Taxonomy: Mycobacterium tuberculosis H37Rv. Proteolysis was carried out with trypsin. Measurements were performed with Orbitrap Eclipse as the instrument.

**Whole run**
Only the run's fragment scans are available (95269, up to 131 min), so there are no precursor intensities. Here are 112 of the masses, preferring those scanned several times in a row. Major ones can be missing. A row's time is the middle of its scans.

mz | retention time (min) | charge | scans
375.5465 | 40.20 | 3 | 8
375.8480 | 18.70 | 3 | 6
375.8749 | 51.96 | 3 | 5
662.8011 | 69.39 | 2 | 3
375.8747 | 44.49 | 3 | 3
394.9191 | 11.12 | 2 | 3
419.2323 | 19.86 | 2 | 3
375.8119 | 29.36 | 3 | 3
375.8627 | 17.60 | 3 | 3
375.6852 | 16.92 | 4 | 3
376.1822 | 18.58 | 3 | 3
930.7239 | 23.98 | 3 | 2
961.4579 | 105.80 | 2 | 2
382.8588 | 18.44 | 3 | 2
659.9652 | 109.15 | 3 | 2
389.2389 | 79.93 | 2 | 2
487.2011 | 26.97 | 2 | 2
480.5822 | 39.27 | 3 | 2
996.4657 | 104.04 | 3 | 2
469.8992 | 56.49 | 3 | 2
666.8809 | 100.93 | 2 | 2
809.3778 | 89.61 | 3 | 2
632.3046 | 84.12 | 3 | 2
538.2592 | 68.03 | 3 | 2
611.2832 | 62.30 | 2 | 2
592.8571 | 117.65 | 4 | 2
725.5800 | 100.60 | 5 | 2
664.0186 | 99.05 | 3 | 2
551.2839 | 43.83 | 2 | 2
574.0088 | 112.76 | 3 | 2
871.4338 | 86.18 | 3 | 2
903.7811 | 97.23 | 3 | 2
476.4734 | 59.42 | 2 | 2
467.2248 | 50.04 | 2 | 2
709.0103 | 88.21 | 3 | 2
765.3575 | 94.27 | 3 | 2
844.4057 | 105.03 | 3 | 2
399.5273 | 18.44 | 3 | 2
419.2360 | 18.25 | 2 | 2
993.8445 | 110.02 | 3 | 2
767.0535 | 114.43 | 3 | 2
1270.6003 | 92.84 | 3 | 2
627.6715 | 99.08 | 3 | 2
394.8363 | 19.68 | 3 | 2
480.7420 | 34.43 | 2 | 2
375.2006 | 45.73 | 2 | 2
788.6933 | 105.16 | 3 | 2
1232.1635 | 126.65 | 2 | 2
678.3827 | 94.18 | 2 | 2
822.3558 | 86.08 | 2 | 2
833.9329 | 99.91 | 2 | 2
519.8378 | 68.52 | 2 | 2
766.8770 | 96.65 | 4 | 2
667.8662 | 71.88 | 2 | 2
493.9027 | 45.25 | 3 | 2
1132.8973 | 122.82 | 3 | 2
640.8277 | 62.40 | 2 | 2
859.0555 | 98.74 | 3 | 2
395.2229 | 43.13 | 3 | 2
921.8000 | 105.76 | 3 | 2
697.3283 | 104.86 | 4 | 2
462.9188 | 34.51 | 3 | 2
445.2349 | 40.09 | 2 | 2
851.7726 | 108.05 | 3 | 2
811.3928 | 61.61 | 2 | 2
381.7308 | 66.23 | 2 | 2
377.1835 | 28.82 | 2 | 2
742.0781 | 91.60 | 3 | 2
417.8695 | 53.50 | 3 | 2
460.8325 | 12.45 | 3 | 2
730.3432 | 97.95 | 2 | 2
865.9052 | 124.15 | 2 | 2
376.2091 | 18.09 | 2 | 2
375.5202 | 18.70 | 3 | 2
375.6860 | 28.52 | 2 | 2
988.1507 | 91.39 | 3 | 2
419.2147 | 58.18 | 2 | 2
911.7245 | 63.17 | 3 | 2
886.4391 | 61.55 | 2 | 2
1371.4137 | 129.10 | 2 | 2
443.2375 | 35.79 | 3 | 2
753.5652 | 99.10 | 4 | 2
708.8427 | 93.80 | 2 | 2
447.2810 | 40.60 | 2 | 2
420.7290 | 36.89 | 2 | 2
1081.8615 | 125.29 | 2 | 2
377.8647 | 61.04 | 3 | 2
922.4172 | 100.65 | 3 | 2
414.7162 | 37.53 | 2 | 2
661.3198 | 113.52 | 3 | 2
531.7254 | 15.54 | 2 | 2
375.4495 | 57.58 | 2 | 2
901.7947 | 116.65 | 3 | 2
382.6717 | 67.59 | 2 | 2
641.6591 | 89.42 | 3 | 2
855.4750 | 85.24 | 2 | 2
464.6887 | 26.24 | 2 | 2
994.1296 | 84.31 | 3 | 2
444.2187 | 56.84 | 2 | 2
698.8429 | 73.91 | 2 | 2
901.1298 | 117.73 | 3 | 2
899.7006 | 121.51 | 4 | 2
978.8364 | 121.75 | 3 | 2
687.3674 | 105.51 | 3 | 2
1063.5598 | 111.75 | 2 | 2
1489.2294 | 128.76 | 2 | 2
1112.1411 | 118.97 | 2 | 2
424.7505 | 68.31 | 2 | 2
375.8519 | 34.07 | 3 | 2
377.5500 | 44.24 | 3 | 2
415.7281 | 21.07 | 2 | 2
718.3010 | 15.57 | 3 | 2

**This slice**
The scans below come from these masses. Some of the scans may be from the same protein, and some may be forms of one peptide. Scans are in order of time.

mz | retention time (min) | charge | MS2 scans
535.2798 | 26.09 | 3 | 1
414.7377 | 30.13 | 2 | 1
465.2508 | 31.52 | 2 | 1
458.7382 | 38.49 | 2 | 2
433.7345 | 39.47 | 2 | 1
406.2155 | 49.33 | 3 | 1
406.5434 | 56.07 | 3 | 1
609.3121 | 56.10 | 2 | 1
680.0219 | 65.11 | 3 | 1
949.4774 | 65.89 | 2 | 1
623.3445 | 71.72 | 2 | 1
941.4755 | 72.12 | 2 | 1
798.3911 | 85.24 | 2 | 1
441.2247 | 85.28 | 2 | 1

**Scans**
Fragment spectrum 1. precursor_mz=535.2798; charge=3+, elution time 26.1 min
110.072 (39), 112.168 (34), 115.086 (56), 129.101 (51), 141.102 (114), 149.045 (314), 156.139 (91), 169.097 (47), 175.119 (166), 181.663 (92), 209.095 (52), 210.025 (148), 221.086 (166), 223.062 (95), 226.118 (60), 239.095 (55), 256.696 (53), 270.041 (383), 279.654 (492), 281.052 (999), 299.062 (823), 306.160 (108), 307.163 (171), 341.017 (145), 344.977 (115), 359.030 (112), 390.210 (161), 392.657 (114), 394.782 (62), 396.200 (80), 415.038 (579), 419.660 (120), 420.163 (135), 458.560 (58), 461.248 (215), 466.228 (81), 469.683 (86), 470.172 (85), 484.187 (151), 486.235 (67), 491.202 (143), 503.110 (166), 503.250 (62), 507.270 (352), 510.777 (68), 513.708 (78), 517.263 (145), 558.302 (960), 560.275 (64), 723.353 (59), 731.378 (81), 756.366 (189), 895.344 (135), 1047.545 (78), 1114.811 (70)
Peak assignments: nothing assigned
Interpretation: no reliable match

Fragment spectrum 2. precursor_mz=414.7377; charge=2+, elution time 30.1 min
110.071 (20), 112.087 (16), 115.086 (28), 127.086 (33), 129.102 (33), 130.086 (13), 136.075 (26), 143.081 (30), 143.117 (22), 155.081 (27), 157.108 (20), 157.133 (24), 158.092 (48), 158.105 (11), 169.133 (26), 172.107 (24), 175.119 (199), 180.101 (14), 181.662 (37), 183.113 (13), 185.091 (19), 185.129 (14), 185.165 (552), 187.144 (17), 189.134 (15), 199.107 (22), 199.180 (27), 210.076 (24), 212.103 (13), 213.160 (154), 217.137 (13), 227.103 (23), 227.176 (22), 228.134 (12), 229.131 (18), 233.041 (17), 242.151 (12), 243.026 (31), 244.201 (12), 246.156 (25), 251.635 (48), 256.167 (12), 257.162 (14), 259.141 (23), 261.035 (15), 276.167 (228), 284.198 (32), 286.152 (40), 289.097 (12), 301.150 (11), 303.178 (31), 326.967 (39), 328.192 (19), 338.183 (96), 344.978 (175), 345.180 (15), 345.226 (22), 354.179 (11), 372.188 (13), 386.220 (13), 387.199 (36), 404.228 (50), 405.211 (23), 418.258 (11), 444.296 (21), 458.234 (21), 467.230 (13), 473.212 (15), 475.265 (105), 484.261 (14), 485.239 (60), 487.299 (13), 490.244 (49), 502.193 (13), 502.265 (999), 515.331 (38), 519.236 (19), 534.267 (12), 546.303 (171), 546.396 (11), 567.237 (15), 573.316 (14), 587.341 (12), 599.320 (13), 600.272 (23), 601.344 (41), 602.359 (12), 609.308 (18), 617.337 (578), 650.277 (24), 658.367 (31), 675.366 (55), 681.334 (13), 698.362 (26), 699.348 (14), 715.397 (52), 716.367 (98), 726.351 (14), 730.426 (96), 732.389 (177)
Peak assignments:
y1 +R	175.12
y2 +Q	303.18
y4 +AL	487.30
y5 +N	601.34
b2 +IN	228.13
y1-H2O	157.11
y1-NH3	158.09
y2-NH3	286.15
y6-NH3	698.36
immonium R-NH3	112.09
Interpretation: INNALQR
Conf.: leaning
From: Isocitrate lyase (icl, P9WKK7), if the peptide is right

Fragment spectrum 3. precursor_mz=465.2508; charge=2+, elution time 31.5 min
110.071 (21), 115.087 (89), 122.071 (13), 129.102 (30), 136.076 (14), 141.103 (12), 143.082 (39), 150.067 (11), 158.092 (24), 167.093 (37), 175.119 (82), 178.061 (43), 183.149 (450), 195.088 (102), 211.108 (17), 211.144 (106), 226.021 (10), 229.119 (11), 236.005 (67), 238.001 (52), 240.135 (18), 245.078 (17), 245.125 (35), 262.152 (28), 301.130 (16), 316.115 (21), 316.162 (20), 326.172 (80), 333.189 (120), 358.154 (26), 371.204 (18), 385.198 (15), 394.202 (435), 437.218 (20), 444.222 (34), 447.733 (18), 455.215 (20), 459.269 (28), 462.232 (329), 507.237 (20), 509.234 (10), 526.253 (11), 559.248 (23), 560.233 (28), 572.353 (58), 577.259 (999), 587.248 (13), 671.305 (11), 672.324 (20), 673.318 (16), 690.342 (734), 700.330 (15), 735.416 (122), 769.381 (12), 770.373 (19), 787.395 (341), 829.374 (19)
Peak assignments:
y1 +R	175.12
y4 +ANV	459.27
y5 +I	572.35
y6 +Y	735.42
b2 +GH	195.09
b3 +Y	358.15
y1-NH3	158.09
y3-NH3	371.20
a2	167.09
immonium H	110.07
immonium Y	136.08
Interpretation: GHYIANVR
Conf.: fairly confident
From: Broad-specificity linear acyl-CoA dehydrogenase FadE5 (fadE15, O53158)
Further peaks fit a co-eluting peptide: AAPLDEASR [z=2] - b2 143.08, b3 240.14, y2 262.15, y3 333.19, y4 462.23, y5 577.26, y6 690.34, y7 787.40

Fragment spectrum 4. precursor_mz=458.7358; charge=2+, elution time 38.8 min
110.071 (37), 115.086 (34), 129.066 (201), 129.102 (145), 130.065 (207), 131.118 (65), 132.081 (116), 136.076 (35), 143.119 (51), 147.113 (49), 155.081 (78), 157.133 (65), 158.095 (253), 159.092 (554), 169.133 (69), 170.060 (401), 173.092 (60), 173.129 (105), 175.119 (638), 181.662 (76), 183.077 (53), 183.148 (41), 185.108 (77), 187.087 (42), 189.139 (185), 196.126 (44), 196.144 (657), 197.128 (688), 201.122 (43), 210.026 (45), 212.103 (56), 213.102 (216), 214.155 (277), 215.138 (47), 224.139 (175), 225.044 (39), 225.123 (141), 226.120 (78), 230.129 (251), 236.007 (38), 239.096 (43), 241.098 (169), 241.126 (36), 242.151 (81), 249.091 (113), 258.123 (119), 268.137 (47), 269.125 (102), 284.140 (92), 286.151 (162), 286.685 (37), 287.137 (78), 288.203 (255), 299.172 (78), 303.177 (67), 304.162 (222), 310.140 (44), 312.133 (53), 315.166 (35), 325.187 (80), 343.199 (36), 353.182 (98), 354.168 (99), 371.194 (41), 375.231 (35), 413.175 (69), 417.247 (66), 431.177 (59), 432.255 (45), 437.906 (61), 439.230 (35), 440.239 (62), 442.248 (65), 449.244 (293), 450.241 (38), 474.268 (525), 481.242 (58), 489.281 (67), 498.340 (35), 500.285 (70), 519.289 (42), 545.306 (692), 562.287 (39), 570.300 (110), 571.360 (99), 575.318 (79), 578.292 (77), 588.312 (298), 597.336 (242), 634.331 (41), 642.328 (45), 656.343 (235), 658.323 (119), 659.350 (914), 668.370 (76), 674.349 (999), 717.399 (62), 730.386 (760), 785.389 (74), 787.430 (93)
Peak assignments:
y1 +R	175.12
y2 +Q	303.18
y5 +EGV	588.31
y6 +A	659.35
y7 +A	730.39
b2 +WA	258.12
y1-NH3	158.10
y2-NH3	286.15
y4-NH3	442.25
y5-H2O	570.30
y6-NH3	642.33
a2	230.13
immonium W	159.09
Interpretation: WAAEGVQR
Conf.: confident
From: Broad-specificity linear acyl-CoA dehydrogenase FadE5 (fadE15, O53158)
Further peaks fit a co-eluting peptide: QIEAGIER [z=2] - b2 242.15, y2 304.16, b3 371.19, y3 417.25, y4 474.27, y5 545.31, y6 674.35, y7 787.43

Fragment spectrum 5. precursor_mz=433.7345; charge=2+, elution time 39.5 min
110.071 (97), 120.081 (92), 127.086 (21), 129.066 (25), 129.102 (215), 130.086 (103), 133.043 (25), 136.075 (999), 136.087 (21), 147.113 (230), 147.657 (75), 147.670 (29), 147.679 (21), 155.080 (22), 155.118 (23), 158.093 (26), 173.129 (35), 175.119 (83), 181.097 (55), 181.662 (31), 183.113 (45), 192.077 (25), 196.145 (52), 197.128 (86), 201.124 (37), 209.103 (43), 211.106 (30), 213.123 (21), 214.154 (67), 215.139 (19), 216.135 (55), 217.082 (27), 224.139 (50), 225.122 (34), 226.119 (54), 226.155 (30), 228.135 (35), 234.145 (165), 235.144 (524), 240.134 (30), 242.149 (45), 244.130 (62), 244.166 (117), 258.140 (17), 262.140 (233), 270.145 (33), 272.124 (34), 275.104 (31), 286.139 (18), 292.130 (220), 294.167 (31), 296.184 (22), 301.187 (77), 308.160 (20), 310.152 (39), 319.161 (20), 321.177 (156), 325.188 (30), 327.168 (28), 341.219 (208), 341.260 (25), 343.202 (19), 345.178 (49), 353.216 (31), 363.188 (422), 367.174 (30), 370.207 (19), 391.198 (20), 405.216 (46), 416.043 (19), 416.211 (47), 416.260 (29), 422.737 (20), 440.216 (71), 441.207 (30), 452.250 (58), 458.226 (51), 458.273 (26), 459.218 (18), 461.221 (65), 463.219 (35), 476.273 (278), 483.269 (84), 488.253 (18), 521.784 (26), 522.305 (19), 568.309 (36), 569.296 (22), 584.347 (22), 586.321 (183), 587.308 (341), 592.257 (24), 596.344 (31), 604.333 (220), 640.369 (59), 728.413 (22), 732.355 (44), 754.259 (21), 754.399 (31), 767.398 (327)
Peak assignments:
y1 +K	147.11
y2 +D	262.14
y3 +T	363.19
y4 +L	476.27
y5 +Q	604.33
y6 +Y	767.40
b3 +VYQ	391.20
y1-H2O	129.10
y1-NH3	130.09
y2-H2O	244.13
y3-H2O	345.18
y5-H2O	586.32
a2	235.14
internal-LT-H2O	197.13
internal-QL-CO	214.15
internal-LT	215.14
internal-TD	217.08
internal-QL	242.15
internal-YQ	292.13
internal-YQL	405.22
internal-QLTD	458.23
immonium Y	136.08
Interpretation: VYQLTDK
Conf.: confident
From: Conserved protein (Rv0047c, P71704)
Further peaks fit a co-eluting peptide: TAHFC[Carbamidomethyl]SMC[Carbamidomethyl]GPK [z=3] - y2 244.17, y3 301.19, b3 310.15, y4 461.22, y5 592.26

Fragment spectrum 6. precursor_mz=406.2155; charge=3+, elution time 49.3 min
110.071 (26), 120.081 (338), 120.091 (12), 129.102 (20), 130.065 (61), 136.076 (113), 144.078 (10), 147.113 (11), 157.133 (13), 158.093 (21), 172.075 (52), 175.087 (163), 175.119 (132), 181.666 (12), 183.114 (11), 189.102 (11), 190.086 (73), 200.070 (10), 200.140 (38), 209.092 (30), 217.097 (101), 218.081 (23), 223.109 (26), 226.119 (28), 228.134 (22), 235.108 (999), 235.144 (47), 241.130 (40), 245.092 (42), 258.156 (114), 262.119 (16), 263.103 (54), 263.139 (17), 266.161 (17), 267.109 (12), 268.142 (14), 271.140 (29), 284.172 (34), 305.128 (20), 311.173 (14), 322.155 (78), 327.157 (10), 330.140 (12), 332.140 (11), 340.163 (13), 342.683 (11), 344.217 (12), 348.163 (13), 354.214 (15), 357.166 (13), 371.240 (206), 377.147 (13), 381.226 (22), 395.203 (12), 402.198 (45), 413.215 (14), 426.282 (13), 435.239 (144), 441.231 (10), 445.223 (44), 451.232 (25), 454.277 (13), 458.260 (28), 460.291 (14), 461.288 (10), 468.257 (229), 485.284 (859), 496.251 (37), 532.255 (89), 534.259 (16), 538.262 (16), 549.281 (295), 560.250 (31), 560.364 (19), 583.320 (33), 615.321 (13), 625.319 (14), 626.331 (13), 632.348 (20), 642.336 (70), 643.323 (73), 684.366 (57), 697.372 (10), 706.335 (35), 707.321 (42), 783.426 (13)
Peak assignments:
y1 +K	147.11
y2 +H	284.17
y3 +E	413.22
y5 +GL	583.32
y6 +T	684.37
y6++	342.68
y7 +V	783.43
b2 +NG	172.08
b3 +V	271.14
y1-H2O	129.10
y2-H2O	266.16
y3-H2O	395.20
a2	144.08
immonium H	110.07
immonium Y	136.08
Interpretation: NGVYVTGLEHK
Conf.: fairly confident
From: Broad-specificity linear acyl-CoA dehydrogenase FadE5 (fadE15, O53158)

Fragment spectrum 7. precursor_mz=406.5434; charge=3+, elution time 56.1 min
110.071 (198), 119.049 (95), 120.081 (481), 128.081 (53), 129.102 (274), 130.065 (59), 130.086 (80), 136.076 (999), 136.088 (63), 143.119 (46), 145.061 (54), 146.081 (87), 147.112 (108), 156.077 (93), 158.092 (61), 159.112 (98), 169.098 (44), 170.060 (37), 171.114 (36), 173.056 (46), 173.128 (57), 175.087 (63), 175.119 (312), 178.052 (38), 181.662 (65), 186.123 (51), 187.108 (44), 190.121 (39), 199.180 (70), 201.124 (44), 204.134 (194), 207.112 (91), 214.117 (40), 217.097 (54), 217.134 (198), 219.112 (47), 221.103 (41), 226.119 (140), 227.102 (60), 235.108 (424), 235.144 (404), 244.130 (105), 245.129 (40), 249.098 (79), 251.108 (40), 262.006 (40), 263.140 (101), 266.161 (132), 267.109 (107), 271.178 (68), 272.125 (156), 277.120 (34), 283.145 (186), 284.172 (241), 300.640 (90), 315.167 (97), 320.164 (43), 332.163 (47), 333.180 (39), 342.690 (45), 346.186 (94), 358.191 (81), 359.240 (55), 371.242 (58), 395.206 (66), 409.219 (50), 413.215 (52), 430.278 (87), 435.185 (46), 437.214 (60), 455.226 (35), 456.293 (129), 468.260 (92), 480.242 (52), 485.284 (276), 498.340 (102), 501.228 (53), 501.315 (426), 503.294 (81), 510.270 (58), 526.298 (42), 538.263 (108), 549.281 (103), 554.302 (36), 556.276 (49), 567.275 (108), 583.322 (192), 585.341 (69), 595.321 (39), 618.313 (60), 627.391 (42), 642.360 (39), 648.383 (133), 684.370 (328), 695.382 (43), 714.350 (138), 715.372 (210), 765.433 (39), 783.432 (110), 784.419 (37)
Compared with scan 6, this peptide measures about 0.98 Da heavier. The peaks in common include that scan's y1, y2, y3, y5, y6, y6++ and y7. Moved by the same mass: that scan's b2 to 173.06, b3 to 272.13.
Peak assignments:
y1 +K	147.11
y2 +H	284.17
y3 +E	413.22
y3++	207.11
y4 +L	526.30
y5 +G	583.32
y6 +T	684.37
y6++	342.69
y7 +V	783.43
b2 +N[Deamidated]G	173.06
b3 +V	272.13
b4 +Y	435.19
y1-H2O	129.10
y1-NH3	130.09
y2-H2O	266.16
y3-H2O	395.21
y7-H2O	765.43
a2	145.06
a3	244.13
internal-GLEH	437.21
immonium H	110.07
immonium Y	136.08
Interpretation: N[Deamidated]GVYVTGLEHK
Conf.: confident
From: Broad-specificity linear acyl-CoA dehydrogenase FadE5 (fadE15, O53158)

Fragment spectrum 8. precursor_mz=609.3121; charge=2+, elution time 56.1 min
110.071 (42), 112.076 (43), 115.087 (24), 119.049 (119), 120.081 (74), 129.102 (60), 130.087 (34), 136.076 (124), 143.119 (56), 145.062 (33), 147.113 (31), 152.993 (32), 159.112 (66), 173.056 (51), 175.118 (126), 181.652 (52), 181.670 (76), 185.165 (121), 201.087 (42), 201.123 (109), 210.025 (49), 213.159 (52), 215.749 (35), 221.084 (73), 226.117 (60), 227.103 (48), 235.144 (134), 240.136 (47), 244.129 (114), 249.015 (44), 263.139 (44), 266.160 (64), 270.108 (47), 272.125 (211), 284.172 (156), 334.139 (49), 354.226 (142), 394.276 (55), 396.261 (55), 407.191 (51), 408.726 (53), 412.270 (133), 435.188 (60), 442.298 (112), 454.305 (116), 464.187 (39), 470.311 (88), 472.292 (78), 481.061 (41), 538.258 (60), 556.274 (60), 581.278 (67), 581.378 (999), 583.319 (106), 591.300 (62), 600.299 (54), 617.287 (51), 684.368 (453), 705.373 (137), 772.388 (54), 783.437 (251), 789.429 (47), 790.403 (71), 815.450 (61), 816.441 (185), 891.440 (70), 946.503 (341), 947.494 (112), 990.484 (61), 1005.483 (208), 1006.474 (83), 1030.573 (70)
The same neutral mass as scan 7, at another charge and at about the same time. Shared peaks include that scan's b2, b3, b4, y1, y2, y5, y6 and y7.
Peak assignments:
y1 +K	147.11
y2 +H	284.17
y5 +GLE	583.32
y6 +T	684.37
y7 +V	783.44
y8 +Y	946.50
b2 +N[Deamidated]G	173.06
b3 +V	272.13
b4 +Y	435.19
y1-H2O	129.10
y1-NH3	130.09
y2-H2O	266.16
a2	145.06
a3	244.13
a4	407.19
immonium H	110.07
immonium Y	136.08
Interpretation: N[Deamidated]GVYVTGLEHK
Conf.: confident
From: Broad-specificity linear acyl-CoA dehydrogenase FadE5 (fadE15, O53158)

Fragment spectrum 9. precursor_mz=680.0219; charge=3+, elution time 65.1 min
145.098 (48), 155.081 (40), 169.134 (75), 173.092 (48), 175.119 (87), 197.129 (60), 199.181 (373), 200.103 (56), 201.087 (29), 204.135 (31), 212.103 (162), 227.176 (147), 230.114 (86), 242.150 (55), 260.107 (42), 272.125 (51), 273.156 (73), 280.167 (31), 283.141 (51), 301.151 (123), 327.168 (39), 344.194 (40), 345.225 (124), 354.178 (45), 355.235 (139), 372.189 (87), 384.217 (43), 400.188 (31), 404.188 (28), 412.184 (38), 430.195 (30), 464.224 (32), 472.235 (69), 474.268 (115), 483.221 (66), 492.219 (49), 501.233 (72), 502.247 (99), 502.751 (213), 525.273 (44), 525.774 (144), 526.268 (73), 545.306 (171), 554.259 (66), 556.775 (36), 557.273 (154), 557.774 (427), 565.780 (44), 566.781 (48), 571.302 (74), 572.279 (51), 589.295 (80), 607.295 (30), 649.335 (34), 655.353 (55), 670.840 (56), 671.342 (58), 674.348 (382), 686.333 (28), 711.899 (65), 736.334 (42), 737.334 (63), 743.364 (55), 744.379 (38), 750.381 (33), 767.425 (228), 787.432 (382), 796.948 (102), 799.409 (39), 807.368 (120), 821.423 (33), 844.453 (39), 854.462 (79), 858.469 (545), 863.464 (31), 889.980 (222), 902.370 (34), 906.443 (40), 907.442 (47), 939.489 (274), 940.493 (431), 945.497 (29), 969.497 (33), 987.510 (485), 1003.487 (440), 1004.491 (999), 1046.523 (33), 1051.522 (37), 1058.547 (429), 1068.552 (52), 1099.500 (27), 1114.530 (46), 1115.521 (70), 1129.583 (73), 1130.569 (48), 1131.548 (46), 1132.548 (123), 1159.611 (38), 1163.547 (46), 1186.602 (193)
Peak assignments:
y1 +R	175.12
y13++	655.35
y14++ +I	711.90
y16++ +GL	796.95
y17++ +D	854.46
y18++ +A	889.98
b2 +MQ	260.11
b11	1114.53
y19-NH3++	945.50
precursor-NH3+++	674.35
Interpretation: MQADGLIAENAAPAGTPVRR
Conf.: fairly confident
From: Conserved protein (Rv0047c, P71704)
Further peaks fit a co-eluting peptide: ATGAAEAIEAEGLR [z=2] - b2 173.09, b3 230.11, b4 301.15, y3 345.23, b5 372.19, y4 474.27, b6 501.23, y5 545.31, y7 787.43, y8 858.47, y9 987.51, y10 1058.55, y11 1129.58, y12 1186.60

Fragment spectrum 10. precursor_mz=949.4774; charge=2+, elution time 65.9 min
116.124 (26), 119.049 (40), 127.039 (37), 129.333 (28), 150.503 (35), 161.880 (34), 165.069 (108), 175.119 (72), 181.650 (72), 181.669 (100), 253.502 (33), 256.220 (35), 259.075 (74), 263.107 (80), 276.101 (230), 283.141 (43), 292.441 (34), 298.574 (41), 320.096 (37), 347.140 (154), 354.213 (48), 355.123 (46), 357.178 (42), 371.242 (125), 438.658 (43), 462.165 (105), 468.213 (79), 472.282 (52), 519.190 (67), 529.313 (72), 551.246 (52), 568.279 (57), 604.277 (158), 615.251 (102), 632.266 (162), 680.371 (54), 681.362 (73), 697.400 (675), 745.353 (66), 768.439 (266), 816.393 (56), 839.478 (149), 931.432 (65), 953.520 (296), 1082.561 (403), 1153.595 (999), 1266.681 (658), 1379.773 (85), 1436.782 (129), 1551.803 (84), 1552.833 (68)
Peak assignments:
y1 +R	175.12
y3 +PV	371.24
y4 +T	472.28
y5 +G	529.31
y7 +PA	697.40
y8 +A	768.44
y9 +A	839.48
y10 +N	953.52
y11 +E	1082.56
y12 +A	1153.60
y13 +I	1266.68
y14 +L	1379.77
y15 +G	1436.78
y16 +D	1551.80
b2 +M[Oxidation]Q	276.10
b3 +A	347.14
b4 +D	462.17
b5 +G	519.19
b6 +L	632.27
b7 +I	745.35
b8 +A	816.39
y3-NH3	354.21
y7-NH3	680.37
b2-NH3	259.08
b3-CH4SO	283.14
b6-NH3	615.25
b7-CH4SO	681.36
a6	604.28
internal-ADGL	357.18
Interpretation: M[Oxidation]QADGLIAENAAPAGTPVR
Conf.: confident
From: Conserved protein (Rv0047c, P71704)

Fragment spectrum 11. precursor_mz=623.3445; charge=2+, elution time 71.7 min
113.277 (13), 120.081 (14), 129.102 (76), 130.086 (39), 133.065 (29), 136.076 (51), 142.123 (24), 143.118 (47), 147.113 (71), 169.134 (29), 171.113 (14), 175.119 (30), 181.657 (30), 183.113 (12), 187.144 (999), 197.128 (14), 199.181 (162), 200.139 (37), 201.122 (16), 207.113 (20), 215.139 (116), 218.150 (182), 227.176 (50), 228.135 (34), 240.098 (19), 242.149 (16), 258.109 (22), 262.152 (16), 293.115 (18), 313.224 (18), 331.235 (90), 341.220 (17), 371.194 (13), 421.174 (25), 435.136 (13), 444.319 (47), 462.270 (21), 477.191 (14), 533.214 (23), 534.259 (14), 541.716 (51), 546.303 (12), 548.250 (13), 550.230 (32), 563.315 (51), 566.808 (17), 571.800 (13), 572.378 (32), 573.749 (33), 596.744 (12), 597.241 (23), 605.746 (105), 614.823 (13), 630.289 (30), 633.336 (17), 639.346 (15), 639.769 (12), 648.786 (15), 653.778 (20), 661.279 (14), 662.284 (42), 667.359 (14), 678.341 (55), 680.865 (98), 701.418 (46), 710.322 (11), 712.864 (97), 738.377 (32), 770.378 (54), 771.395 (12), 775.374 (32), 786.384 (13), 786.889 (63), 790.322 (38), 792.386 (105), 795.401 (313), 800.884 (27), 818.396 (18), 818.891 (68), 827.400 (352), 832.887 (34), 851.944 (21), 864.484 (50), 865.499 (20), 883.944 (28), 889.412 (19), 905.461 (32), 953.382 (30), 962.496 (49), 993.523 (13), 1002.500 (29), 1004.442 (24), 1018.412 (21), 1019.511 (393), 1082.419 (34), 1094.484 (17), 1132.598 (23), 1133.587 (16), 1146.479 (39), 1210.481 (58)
Peak assignments:
y1 +R	175.12
y2 +S	262.15
y4 +SL	462.27
y5 +T	563.32
y6 +D	678.34
y7 +N	792.39
y8 +L	905.46
y9 +G	962.50
y10 +G	1019.51
y11 +L	1132.60
y11++	566.81
b2 +LL	227.18
b4 +GG	341.22
y10-NH3	1002.50
a2	199.18
a4	313.22
precursor-NH3++	614.82
internal-LGG	228.14
Interpretation: LLGGLNDTSLSR
Conf.: confident
From: Phospholipase C C (plcC, P9WIB1)
Further peaks fit a co-eluting peptide: TLNDM[Oxidation]RQEYEQLIAK [z=3] - y1 147.11, b2 215.14, y2 218.15, y3 331.24, y4 444.32, y5 572.38, y6 701.42, y7 864.48, y8 993.52, b8 1004.44

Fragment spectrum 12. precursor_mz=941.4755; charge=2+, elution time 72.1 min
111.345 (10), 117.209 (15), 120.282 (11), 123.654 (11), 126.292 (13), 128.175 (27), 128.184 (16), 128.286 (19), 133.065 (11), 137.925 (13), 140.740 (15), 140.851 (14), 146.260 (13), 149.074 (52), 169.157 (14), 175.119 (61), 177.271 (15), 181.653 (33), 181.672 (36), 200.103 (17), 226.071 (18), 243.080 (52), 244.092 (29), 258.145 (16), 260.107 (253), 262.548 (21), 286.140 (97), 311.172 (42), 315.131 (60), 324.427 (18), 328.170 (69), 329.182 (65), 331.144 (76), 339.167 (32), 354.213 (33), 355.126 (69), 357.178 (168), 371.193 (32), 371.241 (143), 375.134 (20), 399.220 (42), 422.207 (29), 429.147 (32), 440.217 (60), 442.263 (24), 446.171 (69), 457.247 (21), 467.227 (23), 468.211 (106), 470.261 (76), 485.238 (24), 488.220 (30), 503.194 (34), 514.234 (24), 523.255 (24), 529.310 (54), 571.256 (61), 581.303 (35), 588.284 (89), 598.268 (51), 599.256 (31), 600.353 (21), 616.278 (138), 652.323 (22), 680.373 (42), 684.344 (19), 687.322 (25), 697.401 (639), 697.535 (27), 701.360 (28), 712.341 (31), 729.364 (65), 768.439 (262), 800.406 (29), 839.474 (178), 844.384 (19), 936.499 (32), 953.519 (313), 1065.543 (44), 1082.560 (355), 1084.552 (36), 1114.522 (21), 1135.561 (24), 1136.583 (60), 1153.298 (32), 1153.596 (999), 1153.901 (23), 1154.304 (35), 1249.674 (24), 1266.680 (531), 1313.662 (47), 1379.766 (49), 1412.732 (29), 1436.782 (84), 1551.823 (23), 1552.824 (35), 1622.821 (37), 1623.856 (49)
Against scan 10, the neutral mass is about 16.00 Da lighter. The peaks in common include scan 10's y9, y10, y11, y12, y13, y14, y15 and y16. Shifted by that mass: scan 10's b3 to 331.14, b4 to 446.17, b5 to 503.19, b7 to 729.36, b8 to 800.41.
Peak assignments:
y1 +R	175.12
y3 +PV	371.24
y5 +GT	529.31
y6 +A	600.35
y7 +P	697.40
y8 +A	768.44
y9 +A	839.47
y10 +N	953.52
y11 +E	1082.56
y12 +A	1153.60
y13 +I	1266.68
y14 +L	1379.77
y15 +G	1436.78
y16 +D	1551.82
b2 +MQ	260.11
b3 +A	331.14
b4 +D	446.17
b5 +G	503.19
b6 +L	616.28
b7 +I	729.36
b8 +A	800.41
b11 +ENA	1114.52
y3-NH3	354.21
y7-NH3	680.37
y10-NH3	936.50
y11-NH3	1065.54
y12-NH3	1136.58
b2-NH3	243.08
b4-NH3	429.15
b6-H2O	598.27
b6-NH3	599.26
b7-NH3	712.34
a6	588.28
internal-QA	200.10
internal-EN	244.09
internal-AAPA	311.17
internal-QAD	315.13
y16 M+1	1552.82
Interpretation: MQADGLIAENAAPAGTPVR
Conf.: confident
From: Conserved protein (Rv0047c, P71704)
Further peaks fit a co-eluting peptide: DAVAIVYTNTTTTSPVTK [z=2] - b3 286.14, b4 357.18, b5 470.26, y12 1313.66, y13 1412.73

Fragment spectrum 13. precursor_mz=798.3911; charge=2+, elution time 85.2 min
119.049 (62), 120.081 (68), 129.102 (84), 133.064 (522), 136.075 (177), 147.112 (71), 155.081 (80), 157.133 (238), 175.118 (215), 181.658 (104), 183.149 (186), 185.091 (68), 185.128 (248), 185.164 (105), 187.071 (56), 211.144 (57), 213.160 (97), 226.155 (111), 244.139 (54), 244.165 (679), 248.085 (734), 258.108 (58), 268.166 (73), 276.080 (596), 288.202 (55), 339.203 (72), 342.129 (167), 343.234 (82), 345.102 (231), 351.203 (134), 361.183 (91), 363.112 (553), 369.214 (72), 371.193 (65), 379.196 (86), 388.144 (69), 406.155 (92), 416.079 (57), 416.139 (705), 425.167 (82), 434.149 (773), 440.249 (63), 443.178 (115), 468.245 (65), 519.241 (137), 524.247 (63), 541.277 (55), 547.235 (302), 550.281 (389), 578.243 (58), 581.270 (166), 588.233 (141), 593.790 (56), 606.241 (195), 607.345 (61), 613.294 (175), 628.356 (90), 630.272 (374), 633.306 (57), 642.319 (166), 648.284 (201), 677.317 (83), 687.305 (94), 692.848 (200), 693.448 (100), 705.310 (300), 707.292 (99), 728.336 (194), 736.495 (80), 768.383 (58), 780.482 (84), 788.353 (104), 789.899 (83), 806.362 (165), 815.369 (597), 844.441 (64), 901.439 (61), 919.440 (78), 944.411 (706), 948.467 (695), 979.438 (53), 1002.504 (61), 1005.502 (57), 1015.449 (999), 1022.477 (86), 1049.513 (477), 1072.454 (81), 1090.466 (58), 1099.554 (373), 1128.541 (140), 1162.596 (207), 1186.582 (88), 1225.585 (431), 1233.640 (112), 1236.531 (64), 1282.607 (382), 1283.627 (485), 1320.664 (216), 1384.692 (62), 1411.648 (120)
Peak assignments:
y1 +R	175.12
y3 +AD	361.18
y4 +Y	524.25
y5 +G	581.27
y6 +F	728.34
y7 +S	815.37
y8 +E	944.41
y9 +A	1015.45
y10 +I	1128.54
y11 +P	1225.59
y11++	613.29
y12 +G	1282.61
y13 +E	1411.65
b2 +LA	185.13
b4 +EG	371.19
b5 +P	468.25
a2	157.13
a5	440.25
internal-AEG	258.11
internal-GPI	268.17
internal-GPIA	339.20
immonium F	120.08
immonium Y	136.08
Interpretation: LAEGPIAESFGYADR
Conf.: confident
From: Broad-specificity linear acyl-CoA dehydrogenase FadE5 (fadE15, O53158)

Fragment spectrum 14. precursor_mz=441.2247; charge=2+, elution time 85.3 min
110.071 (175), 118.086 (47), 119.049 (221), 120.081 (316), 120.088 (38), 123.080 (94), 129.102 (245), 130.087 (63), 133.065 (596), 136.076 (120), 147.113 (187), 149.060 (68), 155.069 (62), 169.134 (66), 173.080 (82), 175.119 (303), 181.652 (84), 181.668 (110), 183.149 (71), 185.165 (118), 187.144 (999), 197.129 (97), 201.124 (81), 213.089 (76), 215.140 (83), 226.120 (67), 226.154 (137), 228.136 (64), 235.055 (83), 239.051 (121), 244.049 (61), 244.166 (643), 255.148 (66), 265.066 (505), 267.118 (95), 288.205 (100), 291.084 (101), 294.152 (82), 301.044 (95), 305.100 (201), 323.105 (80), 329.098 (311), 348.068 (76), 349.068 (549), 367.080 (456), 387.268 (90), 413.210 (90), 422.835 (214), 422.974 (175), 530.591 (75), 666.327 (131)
Peak assignments: nothing assigned
Interpretation: none found

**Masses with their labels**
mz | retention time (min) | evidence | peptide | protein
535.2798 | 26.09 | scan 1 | not assigned | -
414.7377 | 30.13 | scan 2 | INNALQR (uncertain) | icl, if the peptide is right
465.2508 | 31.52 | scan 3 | GHYIANVR | fadE15
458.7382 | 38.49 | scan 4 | WAAEGVQR | fadE15
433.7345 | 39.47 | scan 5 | VYQLTDK | Conserved protein (P71704)
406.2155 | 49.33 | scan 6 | NGVYVTGLEHK | fadE15
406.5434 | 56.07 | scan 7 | N[Deamidated]GVYVTGLEHK | fadE15
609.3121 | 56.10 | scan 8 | N[Deamidated]GVYVTGLEHK | fadE15
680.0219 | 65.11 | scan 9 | MQADGLIAENAAPAGTPVRR | Conserved protein (P71704)
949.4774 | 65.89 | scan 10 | M[Oxidation]QADGLIAENAAPAGTPVR | Conserved protein (P71704)
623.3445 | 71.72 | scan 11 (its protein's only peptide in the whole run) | LLGGLNDTSLSR | plcC (rests on one peptide)
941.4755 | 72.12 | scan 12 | MQADGLIAENAAPAGTPVR | Conserved protein (P71704)
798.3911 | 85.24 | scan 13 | LAEGPIAESFGYADR | fadE15
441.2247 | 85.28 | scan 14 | not assigned | -

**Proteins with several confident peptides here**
- Scans 3, 4, 6, 7, 8 and 13: 4 peptides of Broad-specificity linear acyl-CoA dehydrogenase FadE5 (fadE15, O53158). These scans cover residues 2-9, 48-62, 149-156 and 248-258 of its 609 residues.
- Scans 5, 9, 10 and 12: 3 peptides of Conserved protein (Rv0047c, P71704). These scans cover residues 46-65 and 69-75 of its 180 residues.